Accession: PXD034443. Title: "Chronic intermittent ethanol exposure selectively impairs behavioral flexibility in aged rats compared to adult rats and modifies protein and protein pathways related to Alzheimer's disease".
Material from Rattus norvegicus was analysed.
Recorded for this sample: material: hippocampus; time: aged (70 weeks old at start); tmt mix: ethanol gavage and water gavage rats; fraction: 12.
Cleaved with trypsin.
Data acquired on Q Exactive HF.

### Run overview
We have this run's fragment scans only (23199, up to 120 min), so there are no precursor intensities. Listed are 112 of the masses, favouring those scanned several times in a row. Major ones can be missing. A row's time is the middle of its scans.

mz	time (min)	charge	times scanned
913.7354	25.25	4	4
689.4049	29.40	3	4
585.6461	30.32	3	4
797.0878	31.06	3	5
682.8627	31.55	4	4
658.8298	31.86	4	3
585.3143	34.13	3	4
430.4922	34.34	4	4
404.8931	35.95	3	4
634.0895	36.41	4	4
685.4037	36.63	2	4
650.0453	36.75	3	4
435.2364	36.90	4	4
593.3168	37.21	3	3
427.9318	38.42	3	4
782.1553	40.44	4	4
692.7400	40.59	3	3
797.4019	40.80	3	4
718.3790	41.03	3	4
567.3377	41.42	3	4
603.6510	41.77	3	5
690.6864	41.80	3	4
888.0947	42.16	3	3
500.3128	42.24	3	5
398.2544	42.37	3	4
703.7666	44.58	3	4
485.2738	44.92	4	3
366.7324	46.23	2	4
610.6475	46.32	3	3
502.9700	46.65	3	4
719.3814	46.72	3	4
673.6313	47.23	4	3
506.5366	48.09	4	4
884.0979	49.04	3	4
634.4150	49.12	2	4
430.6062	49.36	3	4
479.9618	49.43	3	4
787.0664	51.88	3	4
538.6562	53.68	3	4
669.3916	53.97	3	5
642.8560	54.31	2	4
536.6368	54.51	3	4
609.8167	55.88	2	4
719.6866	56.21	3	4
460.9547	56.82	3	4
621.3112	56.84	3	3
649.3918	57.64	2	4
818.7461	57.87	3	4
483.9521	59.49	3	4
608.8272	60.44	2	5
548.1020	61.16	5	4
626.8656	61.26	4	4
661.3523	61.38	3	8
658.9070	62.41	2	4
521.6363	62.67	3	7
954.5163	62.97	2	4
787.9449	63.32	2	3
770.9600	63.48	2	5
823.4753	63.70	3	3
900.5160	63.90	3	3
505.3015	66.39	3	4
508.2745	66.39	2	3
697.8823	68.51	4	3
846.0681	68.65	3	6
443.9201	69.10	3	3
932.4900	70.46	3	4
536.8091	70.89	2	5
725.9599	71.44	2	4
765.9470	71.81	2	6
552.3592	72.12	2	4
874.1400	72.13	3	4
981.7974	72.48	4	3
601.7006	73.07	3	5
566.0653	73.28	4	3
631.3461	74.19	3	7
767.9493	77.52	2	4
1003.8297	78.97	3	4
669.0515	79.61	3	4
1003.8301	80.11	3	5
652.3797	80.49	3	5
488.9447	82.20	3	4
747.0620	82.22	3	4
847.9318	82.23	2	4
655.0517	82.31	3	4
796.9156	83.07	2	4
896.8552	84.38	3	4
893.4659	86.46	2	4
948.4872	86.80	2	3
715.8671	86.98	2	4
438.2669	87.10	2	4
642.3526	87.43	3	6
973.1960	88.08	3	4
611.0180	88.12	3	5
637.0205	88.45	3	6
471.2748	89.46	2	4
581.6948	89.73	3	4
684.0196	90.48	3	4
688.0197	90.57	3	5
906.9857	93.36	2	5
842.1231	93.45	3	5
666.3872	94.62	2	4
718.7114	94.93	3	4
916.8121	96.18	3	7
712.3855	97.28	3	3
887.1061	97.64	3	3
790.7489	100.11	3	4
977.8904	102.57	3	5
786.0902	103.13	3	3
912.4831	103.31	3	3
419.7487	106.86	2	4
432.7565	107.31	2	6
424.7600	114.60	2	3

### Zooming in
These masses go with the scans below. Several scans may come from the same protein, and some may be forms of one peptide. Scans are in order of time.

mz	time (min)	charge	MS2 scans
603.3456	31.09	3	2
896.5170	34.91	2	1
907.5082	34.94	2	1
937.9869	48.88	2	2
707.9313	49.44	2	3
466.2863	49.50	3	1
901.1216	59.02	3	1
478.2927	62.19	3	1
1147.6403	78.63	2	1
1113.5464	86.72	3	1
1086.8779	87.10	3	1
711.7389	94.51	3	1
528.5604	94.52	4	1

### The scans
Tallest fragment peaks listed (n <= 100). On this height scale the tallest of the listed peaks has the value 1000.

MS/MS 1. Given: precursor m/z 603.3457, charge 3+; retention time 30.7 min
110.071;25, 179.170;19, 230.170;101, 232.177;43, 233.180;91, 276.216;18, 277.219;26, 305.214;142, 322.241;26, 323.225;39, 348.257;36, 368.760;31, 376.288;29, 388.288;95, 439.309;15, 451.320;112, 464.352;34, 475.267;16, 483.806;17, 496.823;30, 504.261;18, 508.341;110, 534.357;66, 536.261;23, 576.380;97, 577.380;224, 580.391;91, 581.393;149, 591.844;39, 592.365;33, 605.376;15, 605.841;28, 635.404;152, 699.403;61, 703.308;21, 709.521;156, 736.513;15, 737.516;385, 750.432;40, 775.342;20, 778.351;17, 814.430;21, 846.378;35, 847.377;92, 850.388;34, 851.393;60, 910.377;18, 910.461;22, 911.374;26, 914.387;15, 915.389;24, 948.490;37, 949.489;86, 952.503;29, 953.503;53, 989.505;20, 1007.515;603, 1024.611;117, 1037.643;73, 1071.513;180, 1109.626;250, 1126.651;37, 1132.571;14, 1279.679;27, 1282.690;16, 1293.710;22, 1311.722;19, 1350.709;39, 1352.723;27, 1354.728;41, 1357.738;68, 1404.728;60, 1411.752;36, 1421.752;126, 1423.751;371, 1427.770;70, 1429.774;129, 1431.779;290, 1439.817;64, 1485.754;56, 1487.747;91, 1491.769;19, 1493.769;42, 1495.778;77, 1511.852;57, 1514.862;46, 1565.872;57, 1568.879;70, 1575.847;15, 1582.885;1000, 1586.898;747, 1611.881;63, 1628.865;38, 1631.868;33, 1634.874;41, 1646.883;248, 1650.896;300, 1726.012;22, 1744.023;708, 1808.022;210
Fragment ions: cleaved tag at 305.214; y(1) at 451.320; y(6)-CH4SO(2+) at 504.261; y(2)-CH4SO at 534.357; y(6)(2+) at 536.261; b(5)(2+) at 605.841; y(3)-CH4SO at 635.404; y(3) at 699.403; a(1) at 709.521; b(1) at 737.516; y(4)-CH4SO at 750.432; y(4) at 814.430; y(5)-CH4SO at 910.461; y(6)-CH4SO at 1007.515; y(6) at 1071.513; b(4) at 1109.626; b(6)-CH4SO at 1293.710; p at 1808.022
First choice: [TMTpro]-K[TMTpro]PC[Carbamidomethyl]DTM[Oxidation]K[TMTpro], fairly high

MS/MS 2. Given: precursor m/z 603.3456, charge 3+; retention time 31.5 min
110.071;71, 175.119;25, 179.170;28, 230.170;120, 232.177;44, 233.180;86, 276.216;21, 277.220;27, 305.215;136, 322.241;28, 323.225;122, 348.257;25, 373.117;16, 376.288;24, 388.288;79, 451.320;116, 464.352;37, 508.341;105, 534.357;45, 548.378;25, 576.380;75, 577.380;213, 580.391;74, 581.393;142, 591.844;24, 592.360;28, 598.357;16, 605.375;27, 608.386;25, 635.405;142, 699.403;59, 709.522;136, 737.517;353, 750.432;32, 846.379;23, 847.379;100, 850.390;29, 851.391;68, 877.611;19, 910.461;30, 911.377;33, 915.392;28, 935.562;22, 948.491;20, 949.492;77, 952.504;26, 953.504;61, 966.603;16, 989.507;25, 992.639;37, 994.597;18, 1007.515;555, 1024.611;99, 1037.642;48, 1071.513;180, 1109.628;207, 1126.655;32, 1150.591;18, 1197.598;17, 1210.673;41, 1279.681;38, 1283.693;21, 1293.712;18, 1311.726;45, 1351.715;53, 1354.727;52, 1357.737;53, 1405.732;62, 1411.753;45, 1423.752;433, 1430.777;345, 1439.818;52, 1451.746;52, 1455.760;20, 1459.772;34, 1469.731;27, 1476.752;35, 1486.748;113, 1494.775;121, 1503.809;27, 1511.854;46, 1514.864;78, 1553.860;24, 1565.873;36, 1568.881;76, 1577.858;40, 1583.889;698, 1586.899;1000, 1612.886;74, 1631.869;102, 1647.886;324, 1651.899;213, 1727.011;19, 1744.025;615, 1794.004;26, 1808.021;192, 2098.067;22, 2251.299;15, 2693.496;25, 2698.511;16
The same precursor as scan 1. The peaks in common include scan 1's b(1), b(4), y(1), y(3) and y(6).
Fragment ions: cleaved tag at 305.215; y(1) at 451.320; y(2)-CH4SO at 534.357; y(2) at 598.357; y(3)-CH4SO at 635.405; y(3) at 699.403; a(1) at 709.522; b(1) at 737.517; y(4)-CH4SO at 750.432; y(5)-CH4SO at 910.461; a(3) at 966.603; b(3) at 994.597; y(6)-CH4SO at 1007.515; y(6) at 1071.513; b(4) at 1109.628; b(5) at 1210.673; b(6)-CH4SO at 1293.712; p at 1808.021
First choice: [TMTpro]-K[TMTpro]PC[Carbamidomethyl]DTM[Oxidation]K[TMTpro], fairly high

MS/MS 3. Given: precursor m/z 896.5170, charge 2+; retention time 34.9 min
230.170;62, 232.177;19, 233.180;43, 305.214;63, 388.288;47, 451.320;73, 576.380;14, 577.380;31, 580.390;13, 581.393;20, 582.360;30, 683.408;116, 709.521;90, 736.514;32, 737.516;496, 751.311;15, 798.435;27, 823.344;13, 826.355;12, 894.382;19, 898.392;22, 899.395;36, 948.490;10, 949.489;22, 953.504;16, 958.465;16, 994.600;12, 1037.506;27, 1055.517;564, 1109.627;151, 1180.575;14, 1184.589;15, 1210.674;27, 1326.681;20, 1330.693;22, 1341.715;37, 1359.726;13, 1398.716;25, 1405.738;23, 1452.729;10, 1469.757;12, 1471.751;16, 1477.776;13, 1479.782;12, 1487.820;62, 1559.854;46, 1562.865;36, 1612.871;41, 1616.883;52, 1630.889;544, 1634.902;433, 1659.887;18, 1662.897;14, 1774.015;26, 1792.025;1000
Against scan 2, the neutral mass is about 16.00 Da lighter. Recurring here: that scan's b(1), b(3), b(4), b(5) and y(1). Shifted by that mass: scan 2's y(2) to 582.360, y(3) to 683.408, y(6) to 1055.517.
Fragment ions: cleaved tag at 305.214; y(1) at 451.320; y(2) at 582.360; y(3) at 683.408; a(1) at 709.521; b(1) at 737.516; y(4) at 798.435; y(5) at 958.465; b(3) at 994.600; y(6)-H2O at 1037.506; y(6) at 1055.517; b(4) at 1109.627; b(5) at 1210.674; b(6) at 1341.715; p at 1792.025
First choice: [TMTpro]-K[TMTpro]PC[Carbamidomethyl]DTMK[TMTpro], high

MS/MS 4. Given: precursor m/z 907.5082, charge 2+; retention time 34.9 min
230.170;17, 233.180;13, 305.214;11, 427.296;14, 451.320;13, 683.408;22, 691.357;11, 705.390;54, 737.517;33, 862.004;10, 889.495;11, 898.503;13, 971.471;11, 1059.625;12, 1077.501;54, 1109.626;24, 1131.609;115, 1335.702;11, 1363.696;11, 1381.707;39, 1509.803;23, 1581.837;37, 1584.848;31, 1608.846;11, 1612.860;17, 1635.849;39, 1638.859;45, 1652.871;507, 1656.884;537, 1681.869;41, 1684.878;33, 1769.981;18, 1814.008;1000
Fragment ions: nothing assigned
First choice: none found

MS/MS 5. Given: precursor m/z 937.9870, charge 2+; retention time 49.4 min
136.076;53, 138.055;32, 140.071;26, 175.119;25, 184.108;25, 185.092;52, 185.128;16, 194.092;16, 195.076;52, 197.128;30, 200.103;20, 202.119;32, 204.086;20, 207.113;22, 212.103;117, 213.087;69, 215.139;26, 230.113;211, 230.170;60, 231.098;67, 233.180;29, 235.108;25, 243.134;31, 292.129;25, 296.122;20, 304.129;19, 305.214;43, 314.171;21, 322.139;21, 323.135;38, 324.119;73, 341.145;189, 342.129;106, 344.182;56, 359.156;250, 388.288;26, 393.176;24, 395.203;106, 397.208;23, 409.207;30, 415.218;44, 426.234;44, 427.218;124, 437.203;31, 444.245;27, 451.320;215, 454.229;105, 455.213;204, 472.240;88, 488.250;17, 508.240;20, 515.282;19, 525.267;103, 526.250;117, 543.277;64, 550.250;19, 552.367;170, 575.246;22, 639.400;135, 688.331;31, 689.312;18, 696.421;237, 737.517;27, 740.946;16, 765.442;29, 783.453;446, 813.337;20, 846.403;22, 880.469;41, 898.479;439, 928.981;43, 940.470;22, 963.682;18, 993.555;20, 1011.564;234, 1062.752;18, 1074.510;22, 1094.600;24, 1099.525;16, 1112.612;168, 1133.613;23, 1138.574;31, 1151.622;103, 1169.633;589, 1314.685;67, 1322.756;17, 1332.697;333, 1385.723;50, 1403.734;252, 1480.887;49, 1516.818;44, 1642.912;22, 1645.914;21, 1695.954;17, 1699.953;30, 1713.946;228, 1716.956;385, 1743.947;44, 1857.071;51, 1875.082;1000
Fragment ions: Y immonium at 136.076; IA internal at 185.128; TL-H2O internal at 197.128; a(2) at 202.119; AY-CO internal at 207.113; b(2)-H2O at 212.103; b(2)-NH3 at 213.087; TL internal at 215.139; b(2) at 230.113; TE internal at 231.098; AY internal at 235.108; EI internal at 243.134; AYG internal at 292.129; YGT-H2O internal at 304.129; cleaved tag at 305.214; EIA internal at 314.171; YGT internal at 322.139; b(3)-H2O at 341.145; b(3)-NH3 at 342.129; TEI internal at 344.182; b(3) at 359.156; AYGT internal at 393.176; TEIA internal at 415.218; a(4) at 444.245; y(1) at 451.320; b(4)-H2O at 454.229; b(4)-NH3 at 455.213; b(4) at 472.240; a(5) at 515.282; b(5)-H2O at 525.267; b(5)-NH3 at 526.250; b(5) at 543.277; y(2) at 552.367; y(3) at 639.400; b(6)-H2O at 688.331; b(6)-NH3 at 689.312; y(4) at 696.421; y(5)-H2O at 765.442; y(5) at 783.453; b(8)-H2O at 846.403; y(6)-H2O at 880.469; y(6) at 898.479; p-H2O(2+) at 928.981; y(7)-H2O at 993.555; y(7) at 1011.564; b(10)-H2O at 1074.510; y(8)-H2O at 1094.600; y(8) at 1112.612; y(9)-H2O at 1151.622; y(9) at 1169.633; y(10)-H2O at 1314.685; y(10) at 1332.697; y(11)-H2O at 1385.723; y(11) at 1403.734; y(12) at 1516.818
First choice: QTEIAYGTLDSGSTK[TMTpro], high

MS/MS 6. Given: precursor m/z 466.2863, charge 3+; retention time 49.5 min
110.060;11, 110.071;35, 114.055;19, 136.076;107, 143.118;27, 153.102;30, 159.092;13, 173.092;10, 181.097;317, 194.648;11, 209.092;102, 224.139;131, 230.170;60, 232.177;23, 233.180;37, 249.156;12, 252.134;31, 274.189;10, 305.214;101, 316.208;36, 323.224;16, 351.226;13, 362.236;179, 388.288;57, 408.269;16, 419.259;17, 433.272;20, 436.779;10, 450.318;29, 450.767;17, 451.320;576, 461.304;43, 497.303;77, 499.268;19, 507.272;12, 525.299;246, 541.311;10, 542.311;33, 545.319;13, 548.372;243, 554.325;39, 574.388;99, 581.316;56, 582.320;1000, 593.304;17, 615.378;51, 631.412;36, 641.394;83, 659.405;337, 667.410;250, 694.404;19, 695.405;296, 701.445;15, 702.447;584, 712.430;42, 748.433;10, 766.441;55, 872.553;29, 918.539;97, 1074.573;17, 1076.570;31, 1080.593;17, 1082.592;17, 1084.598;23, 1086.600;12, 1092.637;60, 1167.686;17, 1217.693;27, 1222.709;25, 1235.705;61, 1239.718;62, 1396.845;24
Fragment ions: Y immonium at 136.076; T[Dehydrated]P-CO internal at 153.102; T[Dehydrated]P internal at 181.097; AT[Dehydrated]P internal at 252.134; cleaved tag at 305.214; y(3)(2+) at 316.208; b(1) at 362.236; y(5)(2+) at 408.269; y(6)(2+) at 436.779; y(1) at 451.320; a(2) at 497.303; b(2) at 525.299; y(2) at 548.372; a(3) at 554.325; b(3) at 582.320; y(3) at 631.412; a(4) at 667.410; b(4) at 695.405; y(4) at 702.447; b(5)-H2O at 748.433; b(5) at 766.441; y(6) at 872.553; p at 1396.845
First choice: [TMTpro]-GYGIAT[Dehydrated]PK[TMTpro], fairly high

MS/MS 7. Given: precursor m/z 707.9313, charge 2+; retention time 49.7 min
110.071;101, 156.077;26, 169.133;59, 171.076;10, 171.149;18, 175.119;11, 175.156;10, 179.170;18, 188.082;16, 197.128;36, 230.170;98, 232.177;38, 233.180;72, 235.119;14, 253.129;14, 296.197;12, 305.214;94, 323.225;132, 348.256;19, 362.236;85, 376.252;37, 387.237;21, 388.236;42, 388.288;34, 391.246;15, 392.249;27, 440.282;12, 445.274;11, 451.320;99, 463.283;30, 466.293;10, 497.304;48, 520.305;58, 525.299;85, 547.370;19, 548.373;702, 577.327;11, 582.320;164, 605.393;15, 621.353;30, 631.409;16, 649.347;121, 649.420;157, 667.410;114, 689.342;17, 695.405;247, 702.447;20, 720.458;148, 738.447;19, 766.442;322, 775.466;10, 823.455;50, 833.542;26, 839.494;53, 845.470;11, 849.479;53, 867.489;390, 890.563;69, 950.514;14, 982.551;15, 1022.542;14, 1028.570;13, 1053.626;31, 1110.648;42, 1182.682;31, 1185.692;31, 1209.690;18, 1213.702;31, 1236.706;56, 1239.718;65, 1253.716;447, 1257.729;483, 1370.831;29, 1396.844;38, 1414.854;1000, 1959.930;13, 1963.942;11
Relative to scan 6, the neutral mass is about 18.01 Da heavier. Shared peaks include that scan's b(1), b(2), b(3), b(4), b(5), y(1) and y(2). Shifted by that mass: scan 6's y(3) to 649.420, y(4) to 720.458, y(6) to 890.563.
Fragment ions: cleaved tag at 305.214; b(1) at 362.236; y(1) at 451.320; a(2) at 497.304; b(2) at 525.299; y(2) at 548.373; b(3) at 582.320; y(3)-H2O at 631.409; y(3) at 649.420; a(4) at 667.410; b(4) at 695.405; y(4)-H2O at 702.447; y(4) at 720.458; a(5) at 738.447; b(5) at 766.442; y(5) at 833.542; a(6) at 839.494; b(6)-H2O at 849.479; b(6) at 867.489; y(6) at 890.563; y(7) at 1053.626; p at 1414.854
First choice: [TMTpro]-GYGIATPK[TMTpro], high

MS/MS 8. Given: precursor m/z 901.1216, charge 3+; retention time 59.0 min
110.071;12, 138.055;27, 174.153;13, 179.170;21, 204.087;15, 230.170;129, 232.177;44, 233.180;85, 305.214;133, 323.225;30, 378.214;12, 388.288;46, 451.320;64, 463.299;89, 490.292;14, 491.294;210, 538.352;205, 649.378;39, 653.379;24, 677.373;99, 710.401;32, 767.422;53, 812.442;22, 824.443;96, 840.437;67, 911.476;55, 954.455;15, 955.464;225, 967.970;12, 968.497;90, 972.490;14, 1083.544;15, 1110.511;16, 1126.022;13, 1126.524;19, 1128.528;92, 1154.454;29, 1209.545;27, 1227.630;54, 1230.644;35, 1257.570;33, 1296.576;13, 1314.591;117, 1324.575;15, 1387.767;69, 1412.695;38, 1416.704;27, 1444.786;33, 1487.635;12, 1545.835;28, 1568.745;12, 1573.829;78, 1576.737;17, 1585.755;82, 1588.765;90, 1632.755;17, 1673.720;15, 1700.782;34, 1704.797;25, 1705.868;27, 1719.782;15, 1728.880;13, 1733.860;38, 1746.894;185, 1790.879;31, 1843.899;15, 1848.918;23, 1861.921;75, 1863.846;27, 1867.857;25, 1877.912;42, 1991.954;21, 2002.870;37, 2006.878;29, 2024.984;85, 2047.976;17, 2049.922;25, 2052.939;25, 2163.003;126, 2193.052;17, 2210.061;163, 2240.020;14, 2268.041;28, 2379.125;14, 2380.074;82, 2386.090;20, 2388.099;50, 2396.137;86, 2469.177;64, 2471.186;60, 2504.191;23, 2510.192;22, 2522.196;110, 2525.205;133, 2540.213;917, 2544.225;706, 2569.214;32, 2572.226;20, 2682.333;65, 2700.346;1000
Fragment ions: cleaved tag at 305.214; y(1) at 451.320; a(1) at 463.299; b(1) at 491.294; y(2) at 538.352; a(2) at 649.378; y(3) at 653.379; b(2) at 677.373; y(4) at 710.401; y(5) at 767.422; a(3) at 812.442; y(6) at 824.443; b(3) at 840.437; y(7) at 911.476; b(4) at 955.464; b(11)(2+) at 967.970; y(8) at 968.497; y(9)-H2O at 1110.511; b(15)(2+) at 1126.022; b(15)(2+) M+1 at 1126.524; y(9) at 1128.528; y(10) at 1257.570; y(11)-H2O at 1296.576; y(11) at 1314.591; b(5) at 1387.767; b(6) at 1444.786; a(7) at 1545.835; b(7) at 1573.829; a(8) at 1705.868; y(12)-H2O at 1728.880; b(8) at 1733.860; y(12) at 1746.894; b(9) at 1790.879; y(13)-H2O at 1843.899; y(13) at 1861.921; b(10) at 1877.912; b(12) at 1991.954; y(14) at 2024.984; y(15)-H2O at 2193.052
First choice: [TMTpro]-WWYDK[TMTpro]GEC[Carbamidomethyl]GSGGGDSK[TMTpro], high

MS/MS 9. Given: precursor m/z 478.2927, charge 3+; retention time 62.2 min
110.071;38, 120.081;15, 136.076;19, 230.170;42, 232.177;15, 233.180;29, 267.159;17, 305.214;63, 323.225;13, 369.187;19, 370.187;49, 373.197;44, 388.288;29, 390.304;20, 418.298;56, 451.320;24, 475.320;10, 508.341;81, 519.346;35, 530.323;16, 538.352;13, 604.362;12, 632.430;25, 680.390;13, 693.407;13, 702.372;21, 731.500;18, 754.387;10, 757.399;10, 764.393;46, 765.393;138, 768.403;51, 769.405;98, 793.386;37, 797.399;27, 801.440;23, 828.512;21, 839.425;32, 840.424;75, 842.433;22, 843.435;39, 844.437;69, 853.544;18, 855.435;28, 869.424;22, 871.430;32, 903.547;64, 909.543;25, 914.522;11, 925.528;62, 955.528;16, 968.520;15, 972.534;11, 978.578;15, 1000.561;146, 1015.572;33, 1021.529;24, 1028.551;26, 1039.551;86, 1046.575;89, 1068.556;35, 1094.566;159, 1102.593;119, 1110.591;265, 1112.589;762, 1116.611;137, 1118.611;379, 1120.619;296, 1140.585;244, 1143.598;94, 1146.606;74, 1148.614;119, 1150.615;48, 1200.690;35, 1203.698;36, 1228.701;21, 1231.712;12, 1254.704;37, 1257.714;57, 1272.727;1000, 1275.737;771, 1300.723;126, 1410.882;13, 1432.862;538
Fragment ions: cleaved tag at 305.214; a(1) at 390.304; b(1) at 418.298; y(1) at 451.320; y(2) at 508.341; b(2) at 519.346; b(3) at 632.430; y(4) at 702.372; b(4) at 731.500; y(5) at 801.440; y(6) at 914.522; b(6) at 925.528; y(7) at 1015.572; p at 1432.862
First choice: [TMTpro]-LTIVGDGK[TMTpro] and a sodium ion in place of a proton (+21.982 Da), position not fixed by the fragments, low

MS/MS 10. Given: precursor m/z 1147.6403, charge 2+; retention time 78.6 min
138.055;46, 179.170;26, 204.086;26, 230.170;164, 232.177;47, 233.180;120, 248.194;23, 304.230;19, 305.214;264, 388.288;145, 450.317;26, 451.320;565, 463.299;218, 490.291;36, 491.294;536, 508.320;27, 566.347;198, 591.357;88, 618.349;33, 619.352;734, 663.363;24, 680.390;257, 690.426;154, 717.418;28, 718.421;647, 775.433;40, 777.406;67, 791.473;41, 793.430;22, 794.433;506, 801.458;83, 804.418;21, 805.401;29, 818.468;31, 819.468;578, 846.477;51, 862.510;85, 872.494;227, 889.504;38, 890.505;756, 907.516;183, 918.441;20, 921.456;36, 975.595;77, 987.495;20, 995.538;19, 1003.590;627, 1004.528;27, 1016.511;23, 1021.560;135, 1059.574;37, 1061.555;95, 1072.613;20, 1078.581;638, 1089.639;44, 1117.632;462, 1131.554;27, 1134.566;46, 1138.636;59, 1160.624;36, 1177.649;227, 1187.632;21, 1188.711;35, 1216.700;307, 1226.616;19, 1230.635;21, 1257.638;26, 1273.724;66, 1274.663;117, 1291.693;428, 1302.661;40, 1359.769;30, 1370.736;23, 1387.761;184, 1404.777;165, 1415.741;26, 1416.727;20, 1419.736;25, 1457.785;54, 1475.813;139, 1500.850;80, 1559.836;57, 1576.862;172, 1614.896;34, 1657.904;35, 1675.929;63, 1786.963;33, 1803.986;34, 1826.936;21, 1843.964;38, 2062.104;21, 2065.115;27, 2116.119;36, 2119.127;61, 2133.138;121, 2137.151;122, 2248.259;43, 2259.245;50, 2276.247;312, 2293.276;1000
Fragment ions: cleaved tag at 305.214; y(1) at 451.320; a(1) at 463.299; b(1) at 491.294; y(2) at 566.347; a(2) at 591.357; b(2) at 619.352; y(3)-NH3 at 663.363; y(3) at 680.390; a(3) at 690.426; b(3) at 718.421; y(4)-NH3 at 777.406; a(4) at 791.473; y(4) at 794.433; b(4)-H2O at 801.458; b(4) at 819.468; a(5) at 862.510; b(5)-H2O at 872.494; y(5)-H2O at 889.504; b(5) at 890.505; y(5) at 907.516; a(6) at 975.595; b(6) at 1003.590; y(6)-NH3 at 1004.528; y(6) at 1021.560; y(7)-NH3 at 1061.555; y(7) at 1078.581; a(7) at 1089.639; b(7) at 1117.632; p-H2O(2+) at 1138.636; y(8)-NH3 at 1160.624; y(8) at 1177.649; a(8) at 1188.711; b(8) at 1216.700; b(9) at 1273.724; y(9)-NH3 at 1274.663; y(9) at 1291.693; a(10) at 1359.769; b(10)-NH3 at 1370.736; b(10) at 1387.761; y(10) at 1404.777; y(11) at 1475.813; b(11) at 1500.850; y(12)-NH3 at 1559.836; y(12) at 1576.862; b(12) at 1614.896; y(13)-H2O at 1657.904; y(13) at 1675.929; y(14)-NH3 at 1786.963; y(14) at 1803.986; b(14)-NH3 at 1826.936; b(14) at 1843.964
First choice: [TMTpro]-WQVTAINVGNINNDK[TMTpro], high

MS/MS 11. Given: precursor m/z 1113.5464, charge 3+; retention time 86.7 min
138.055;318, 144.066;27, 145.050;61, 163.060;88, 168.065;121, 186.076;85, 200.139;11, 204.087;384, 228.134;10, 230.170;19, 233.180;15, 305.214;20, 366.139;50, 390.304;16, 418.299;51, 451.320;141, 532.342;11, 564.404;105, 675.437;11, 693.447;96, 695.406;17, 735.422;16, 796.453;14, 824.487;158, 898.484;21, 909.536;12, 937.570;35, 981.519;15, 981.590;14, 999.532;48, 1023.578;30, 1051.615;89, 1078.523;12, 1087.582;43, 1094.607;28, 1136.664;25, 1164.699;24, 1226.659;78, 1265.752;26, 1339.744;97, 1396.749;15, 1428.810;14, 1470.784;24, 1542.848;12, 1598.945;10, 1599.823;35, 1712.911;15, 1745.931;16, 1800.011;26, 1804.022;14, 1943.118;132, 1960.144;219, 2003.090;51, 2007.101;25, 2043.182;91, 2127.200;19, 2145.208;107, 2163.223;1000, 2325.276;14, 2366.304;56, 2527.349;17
Fragment ions: oxonium HexNAc fragment at 138.055; oxonium HexNAc fragment at 144.066; oxonium HexNAc-2H2O at 168.065; oxonium HexNAc-H2O at 186.076; IN-CO internal at 200.139; oxonium HexNAc at 204.087; IN internal at 228.134; cleaved tag at 305.214; oxonium HexHexNAc at 366.139; a(1) at 390.304; b(1) at 418.299; y(1) at 451.320; b(2) at 532.342; y(2) at 564.404; y(3)-H2O at 675.437; y(3) at 693.447; b(3) at 695.406; b(4) at 796.453; y(4) at 824.487; b(5) at 909.536; y(5) at 937.570; b(6) at 1023.578; y(6) at 1051.615; b(7) at 1136.664; y(7) at 1164.699; y(8) at 1265.752; b(9) at 1396.749; y(9) at 1428.810; y(10) at 1542.848; Y0 at 1960.144; Y1 at 2163.223; Y2 at 2366.304
First choice: [TMTpro]-IN[Glycan:HexNAc2Hex6]YTINIMELK[TMTpro], fairly high

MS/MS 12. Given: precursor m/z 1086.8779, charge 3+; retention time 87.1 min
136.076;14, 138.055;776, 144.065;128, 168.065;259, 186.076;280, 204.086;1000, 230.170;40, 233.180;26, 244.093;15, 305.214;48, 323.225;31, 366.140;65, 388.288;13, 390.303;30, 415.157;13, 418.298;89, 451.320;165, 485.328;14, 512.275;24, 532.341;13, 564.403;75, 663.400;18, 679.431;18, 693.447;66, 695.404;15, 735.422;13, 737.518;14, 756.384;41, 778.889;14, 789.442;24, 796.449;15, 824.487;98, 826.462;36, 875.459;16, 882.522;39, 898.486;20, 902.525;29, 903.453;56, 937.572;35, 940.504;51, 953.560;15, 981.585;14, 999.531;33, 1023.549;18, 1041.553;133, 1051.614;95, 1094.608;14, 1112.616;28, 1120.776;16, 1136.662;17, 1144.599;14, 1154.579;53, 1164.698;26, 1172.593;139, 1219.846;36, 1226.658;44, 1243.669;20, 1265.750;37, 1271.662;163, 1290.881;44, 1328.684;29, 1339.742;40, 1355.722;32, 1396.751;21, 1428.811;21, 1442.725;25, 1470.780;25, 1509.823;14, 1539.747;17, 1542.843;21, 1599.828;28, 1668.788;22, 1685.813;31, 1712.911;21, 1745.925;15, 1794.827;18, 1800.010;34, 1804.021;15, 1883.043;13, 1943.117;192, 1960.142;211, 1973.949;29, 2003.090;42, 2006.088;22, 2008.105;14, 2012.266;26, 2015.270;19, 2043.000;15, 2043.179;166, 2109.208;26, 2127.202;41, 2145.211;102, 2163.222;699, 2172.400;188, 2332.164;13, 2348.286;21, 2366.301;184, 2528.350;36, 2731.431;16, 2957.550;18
Fragment ions: Y immonium at 136.076; oxonium HexNAc fragment at 138.055; oxonium HexNAc fragment at 144.065; oxonium HexNAc-2H2O at 168.065; oxonium HexNAc-H2O at 186.076; oxonium HexNAc at 204.086; cleaved tag at 305.214; oxonium HexHexNAc at 366.140; a(1) at 390.303; b(1) at 418.298; y(1) at 451.320; b(2) at 532.341; y(2) at 564.403; y(3) at 693.447; b(3) at 695.404; Y2(3+) at 789.442; b(4) at 796.449; y(4) at 824.487; y(5) at 937.572; y(6) at 1051.614; b(7) at 1136.662; y(7) at 1164.698; y(8) at 1265.750; b(9) at 1396.751; y(9) at 1428.811; b(10) at 1509.823; y(10) at 1542.843; Y0 at 1960.142; Y1 at 2163.222; Y2 at 2366.301; Y3 at 2528.350
First choice: [TMTpro]-IN[Glycan:HexNAc4Hex3]YTINIMELK[TMTpro], fairly high

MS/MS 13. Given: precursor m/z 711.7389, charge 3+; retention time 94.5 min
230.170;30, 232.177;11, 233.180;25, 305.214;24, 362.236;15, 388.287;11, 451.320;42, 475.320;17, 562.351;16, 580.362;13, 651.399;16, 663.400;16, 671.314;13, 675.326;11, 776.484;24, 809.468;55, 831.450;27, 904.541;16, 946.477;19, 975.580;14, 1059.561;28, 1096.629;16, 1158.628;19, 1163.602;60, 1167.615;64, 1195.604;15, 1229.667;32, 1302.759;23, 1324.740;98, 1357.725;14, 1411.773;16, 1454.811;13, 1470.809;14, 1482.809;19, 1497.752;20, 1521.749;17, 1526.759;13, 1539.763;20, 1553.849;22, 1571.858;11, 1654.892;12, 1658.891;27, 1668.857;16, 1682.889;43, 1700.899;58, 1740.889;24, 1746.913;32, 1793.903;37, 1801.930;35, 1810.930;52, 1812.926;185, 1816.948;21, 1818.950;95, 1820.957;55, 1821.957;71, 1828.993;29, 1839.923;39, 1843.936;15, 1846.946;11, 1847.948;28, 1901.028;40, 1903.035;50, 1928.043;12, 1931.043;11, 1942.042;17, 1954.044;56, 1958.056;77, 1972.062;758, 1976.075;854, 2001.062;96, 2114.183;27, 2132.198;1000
Fragment ions: cleaved tag at 305.214; b(1) at 362.236; y(1) at 451.320; b(2) at 475.320; b(3) at 562.351; y(2) at 580.362; y(3) at 651.399; b(4) at 663.400; b(5) at 776.484; y(5) at 809.468; b(6) at 904.541; y(6) at 946.477; b(7) at 975.580; y(7) at 1059.561; y(8) at 1158.628; y(9) at 1229.667; b(10) at 1324.740; y(10) at 1357.725; b(11) at 1411.773; a(12) at 1454.811; y(11) at 1470.809; b(12) at 1482.809; b(13) at 1553.849; y(12) at 1571.858; a(14) at 1654.892; y(13) at 1658.891; b(14) at 1682.889
First choice: [TMTpro]-GLSTLQAVLDSAAEK[TMTpro] + a sodium ion in place of a proton (+21.982 Da) (site open), low

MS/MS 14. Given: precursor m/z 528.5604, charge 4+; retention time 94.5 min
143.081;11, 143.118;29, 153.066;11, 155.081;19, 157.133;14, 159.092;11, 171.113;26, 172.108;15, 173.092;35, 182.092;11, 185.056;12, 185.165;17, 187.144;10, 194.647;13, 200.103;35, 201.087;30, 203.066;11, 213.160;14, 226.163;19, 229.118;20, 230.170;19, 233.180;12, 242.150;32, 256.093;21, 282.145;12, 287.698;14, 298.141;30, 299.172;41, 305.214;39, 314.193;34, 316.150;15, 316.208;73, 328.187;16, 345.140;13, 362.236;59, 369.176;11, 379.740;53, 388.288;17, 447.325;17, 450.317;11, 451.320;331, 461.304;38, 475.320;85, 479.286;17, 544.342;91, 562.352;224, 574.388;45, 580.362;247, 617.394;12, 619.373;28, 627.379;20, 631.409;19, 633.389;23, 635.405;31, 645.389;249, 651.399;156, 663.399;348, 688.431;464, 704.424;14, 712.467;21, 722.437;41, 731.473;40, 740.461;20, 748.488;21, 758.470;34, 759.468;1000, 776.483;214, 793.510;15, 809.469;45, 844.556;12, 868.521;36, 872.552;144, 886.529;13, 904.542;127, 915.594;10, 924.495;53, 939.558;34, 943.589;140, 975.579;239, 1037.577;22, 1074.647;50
Fragment ions: AA internal at 143.081; AV-CO internal at 143.118; AV internal at 171.113; QA-CO internal at 172.108; AE-CO internal at 173.092; DS-H2O internal at 185.056; VL-CO internal at 185.165; QA internal at 200.103; AE internal at 201.087; DS internal at 203.066; VL internal at 213.160; y(1)(2+) at 226.163; LD internal at 229.118; LQ internal at 242.150; LDS-H2O internal at 298.141; QAV internal at 299.172; cleaved tag at 305.214; LDS internal at 316.150; VLD internal at 328.187; DSAA internal at 345.140; b(1) at 362.236; a(2) at 447.325; y(1) at 451.320; b(2) at 475.320; b(3)-H2O at 544.342; b(3) at 562.352; y(2) at 580.362; y(3)-H2O at 633.389; a(4) at 635.405; b(4)-H2O at 645.389; y(3) at 651.399; b(4) at 663.399; y(4)-H2O at 704.424; y(4) at 722.437; a(5) at 748.488; b(5)-H2O at 758.470; b(5) at 776.483; y(5) at 809.469; b(6)-H2O at 886.529; b(6) at 904.542; y(6) at 924.495; b(7) at 975.579; y(7) at 1037.577; b(8) at 1074.647
First choice: [TMTpro]-GLSTLQAVLDSAAEK[TMTpro], high

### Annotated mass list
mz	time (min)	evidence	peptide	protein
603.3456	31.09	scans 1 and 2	[TMTpro]-K[TMTpro]PC[Carbamidomethyl]DTM[Oxidation]K[TMTpro]	Gria2 (or a close relative)
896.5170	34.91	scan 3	[TMTpro]-K[TMTpro]PC[Carbamidomethyl]DTMK[TMTpro]	Gria2 (or a close relative)
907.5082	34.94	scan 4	unknown	-
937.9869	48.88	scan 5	QTEIAYGTLDSGSTK[TMTpro]	Gria2 (or a close relative)
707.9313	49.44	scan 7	[TMTpro]-GYGIATPK[TMTpro]	Gria2 (or a close relative)
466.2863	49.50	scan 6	[TMTpro]-GYGIAT[Dehydrated]PK[TMTpro]	Gria2 (or a close relative)
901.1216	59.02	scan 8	[TMTpro]-WWYDK[TMTpro]GEC[Carbamidomethyl]GSGGGDSK[TMTpro]	Gria2 (or a close relative)
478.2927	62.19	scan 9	[TMTpro]-LTIVGDGK[TMTpro] and a sodium ion in place of a proton (+21.982 Da), position not fixed by the fragments (only a guess)	Gria2, if the peptide is right
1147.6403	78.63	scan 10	[TMTpro]-WQVTAINVGNINNDK[TMTpro]	Gria2
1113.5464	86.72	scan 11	[TMTpro]-IN[Glycan:HexNAc2Hex6]YTINIMELK[TMTpro]	Gria2
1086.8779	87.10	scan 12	[TMTpro]-IN[Glycan:HexNAc4Hex3]YTINIMELK[TMTpro]	Gria2
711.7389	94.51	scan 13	[TMTpro]-GLSTLQAVLDSAAEK[TMTpro] + a sodium ion in place of a proton (+21.982 Da) (site open) (only a guess)	Gria2, if the peptide is right
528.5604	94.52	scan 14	[TMTpro]-GLSTLQAVLDSAAEK[TMTpro]	Gria2

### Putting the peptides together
- Scans 1, 2, 3, 5, 6, 7, 8, 10, 11, 12 and 14: 7 peptides of Glutamate receptor 2 (Gria2, P19491). These scans cover residues 157-171, 173-187, 369-379, 663-677, 737-743, 752-759 and 787-802 of its 883 residues. 4 of the peptides could also come from a close relative. Scans 9 and 13 may belong here too.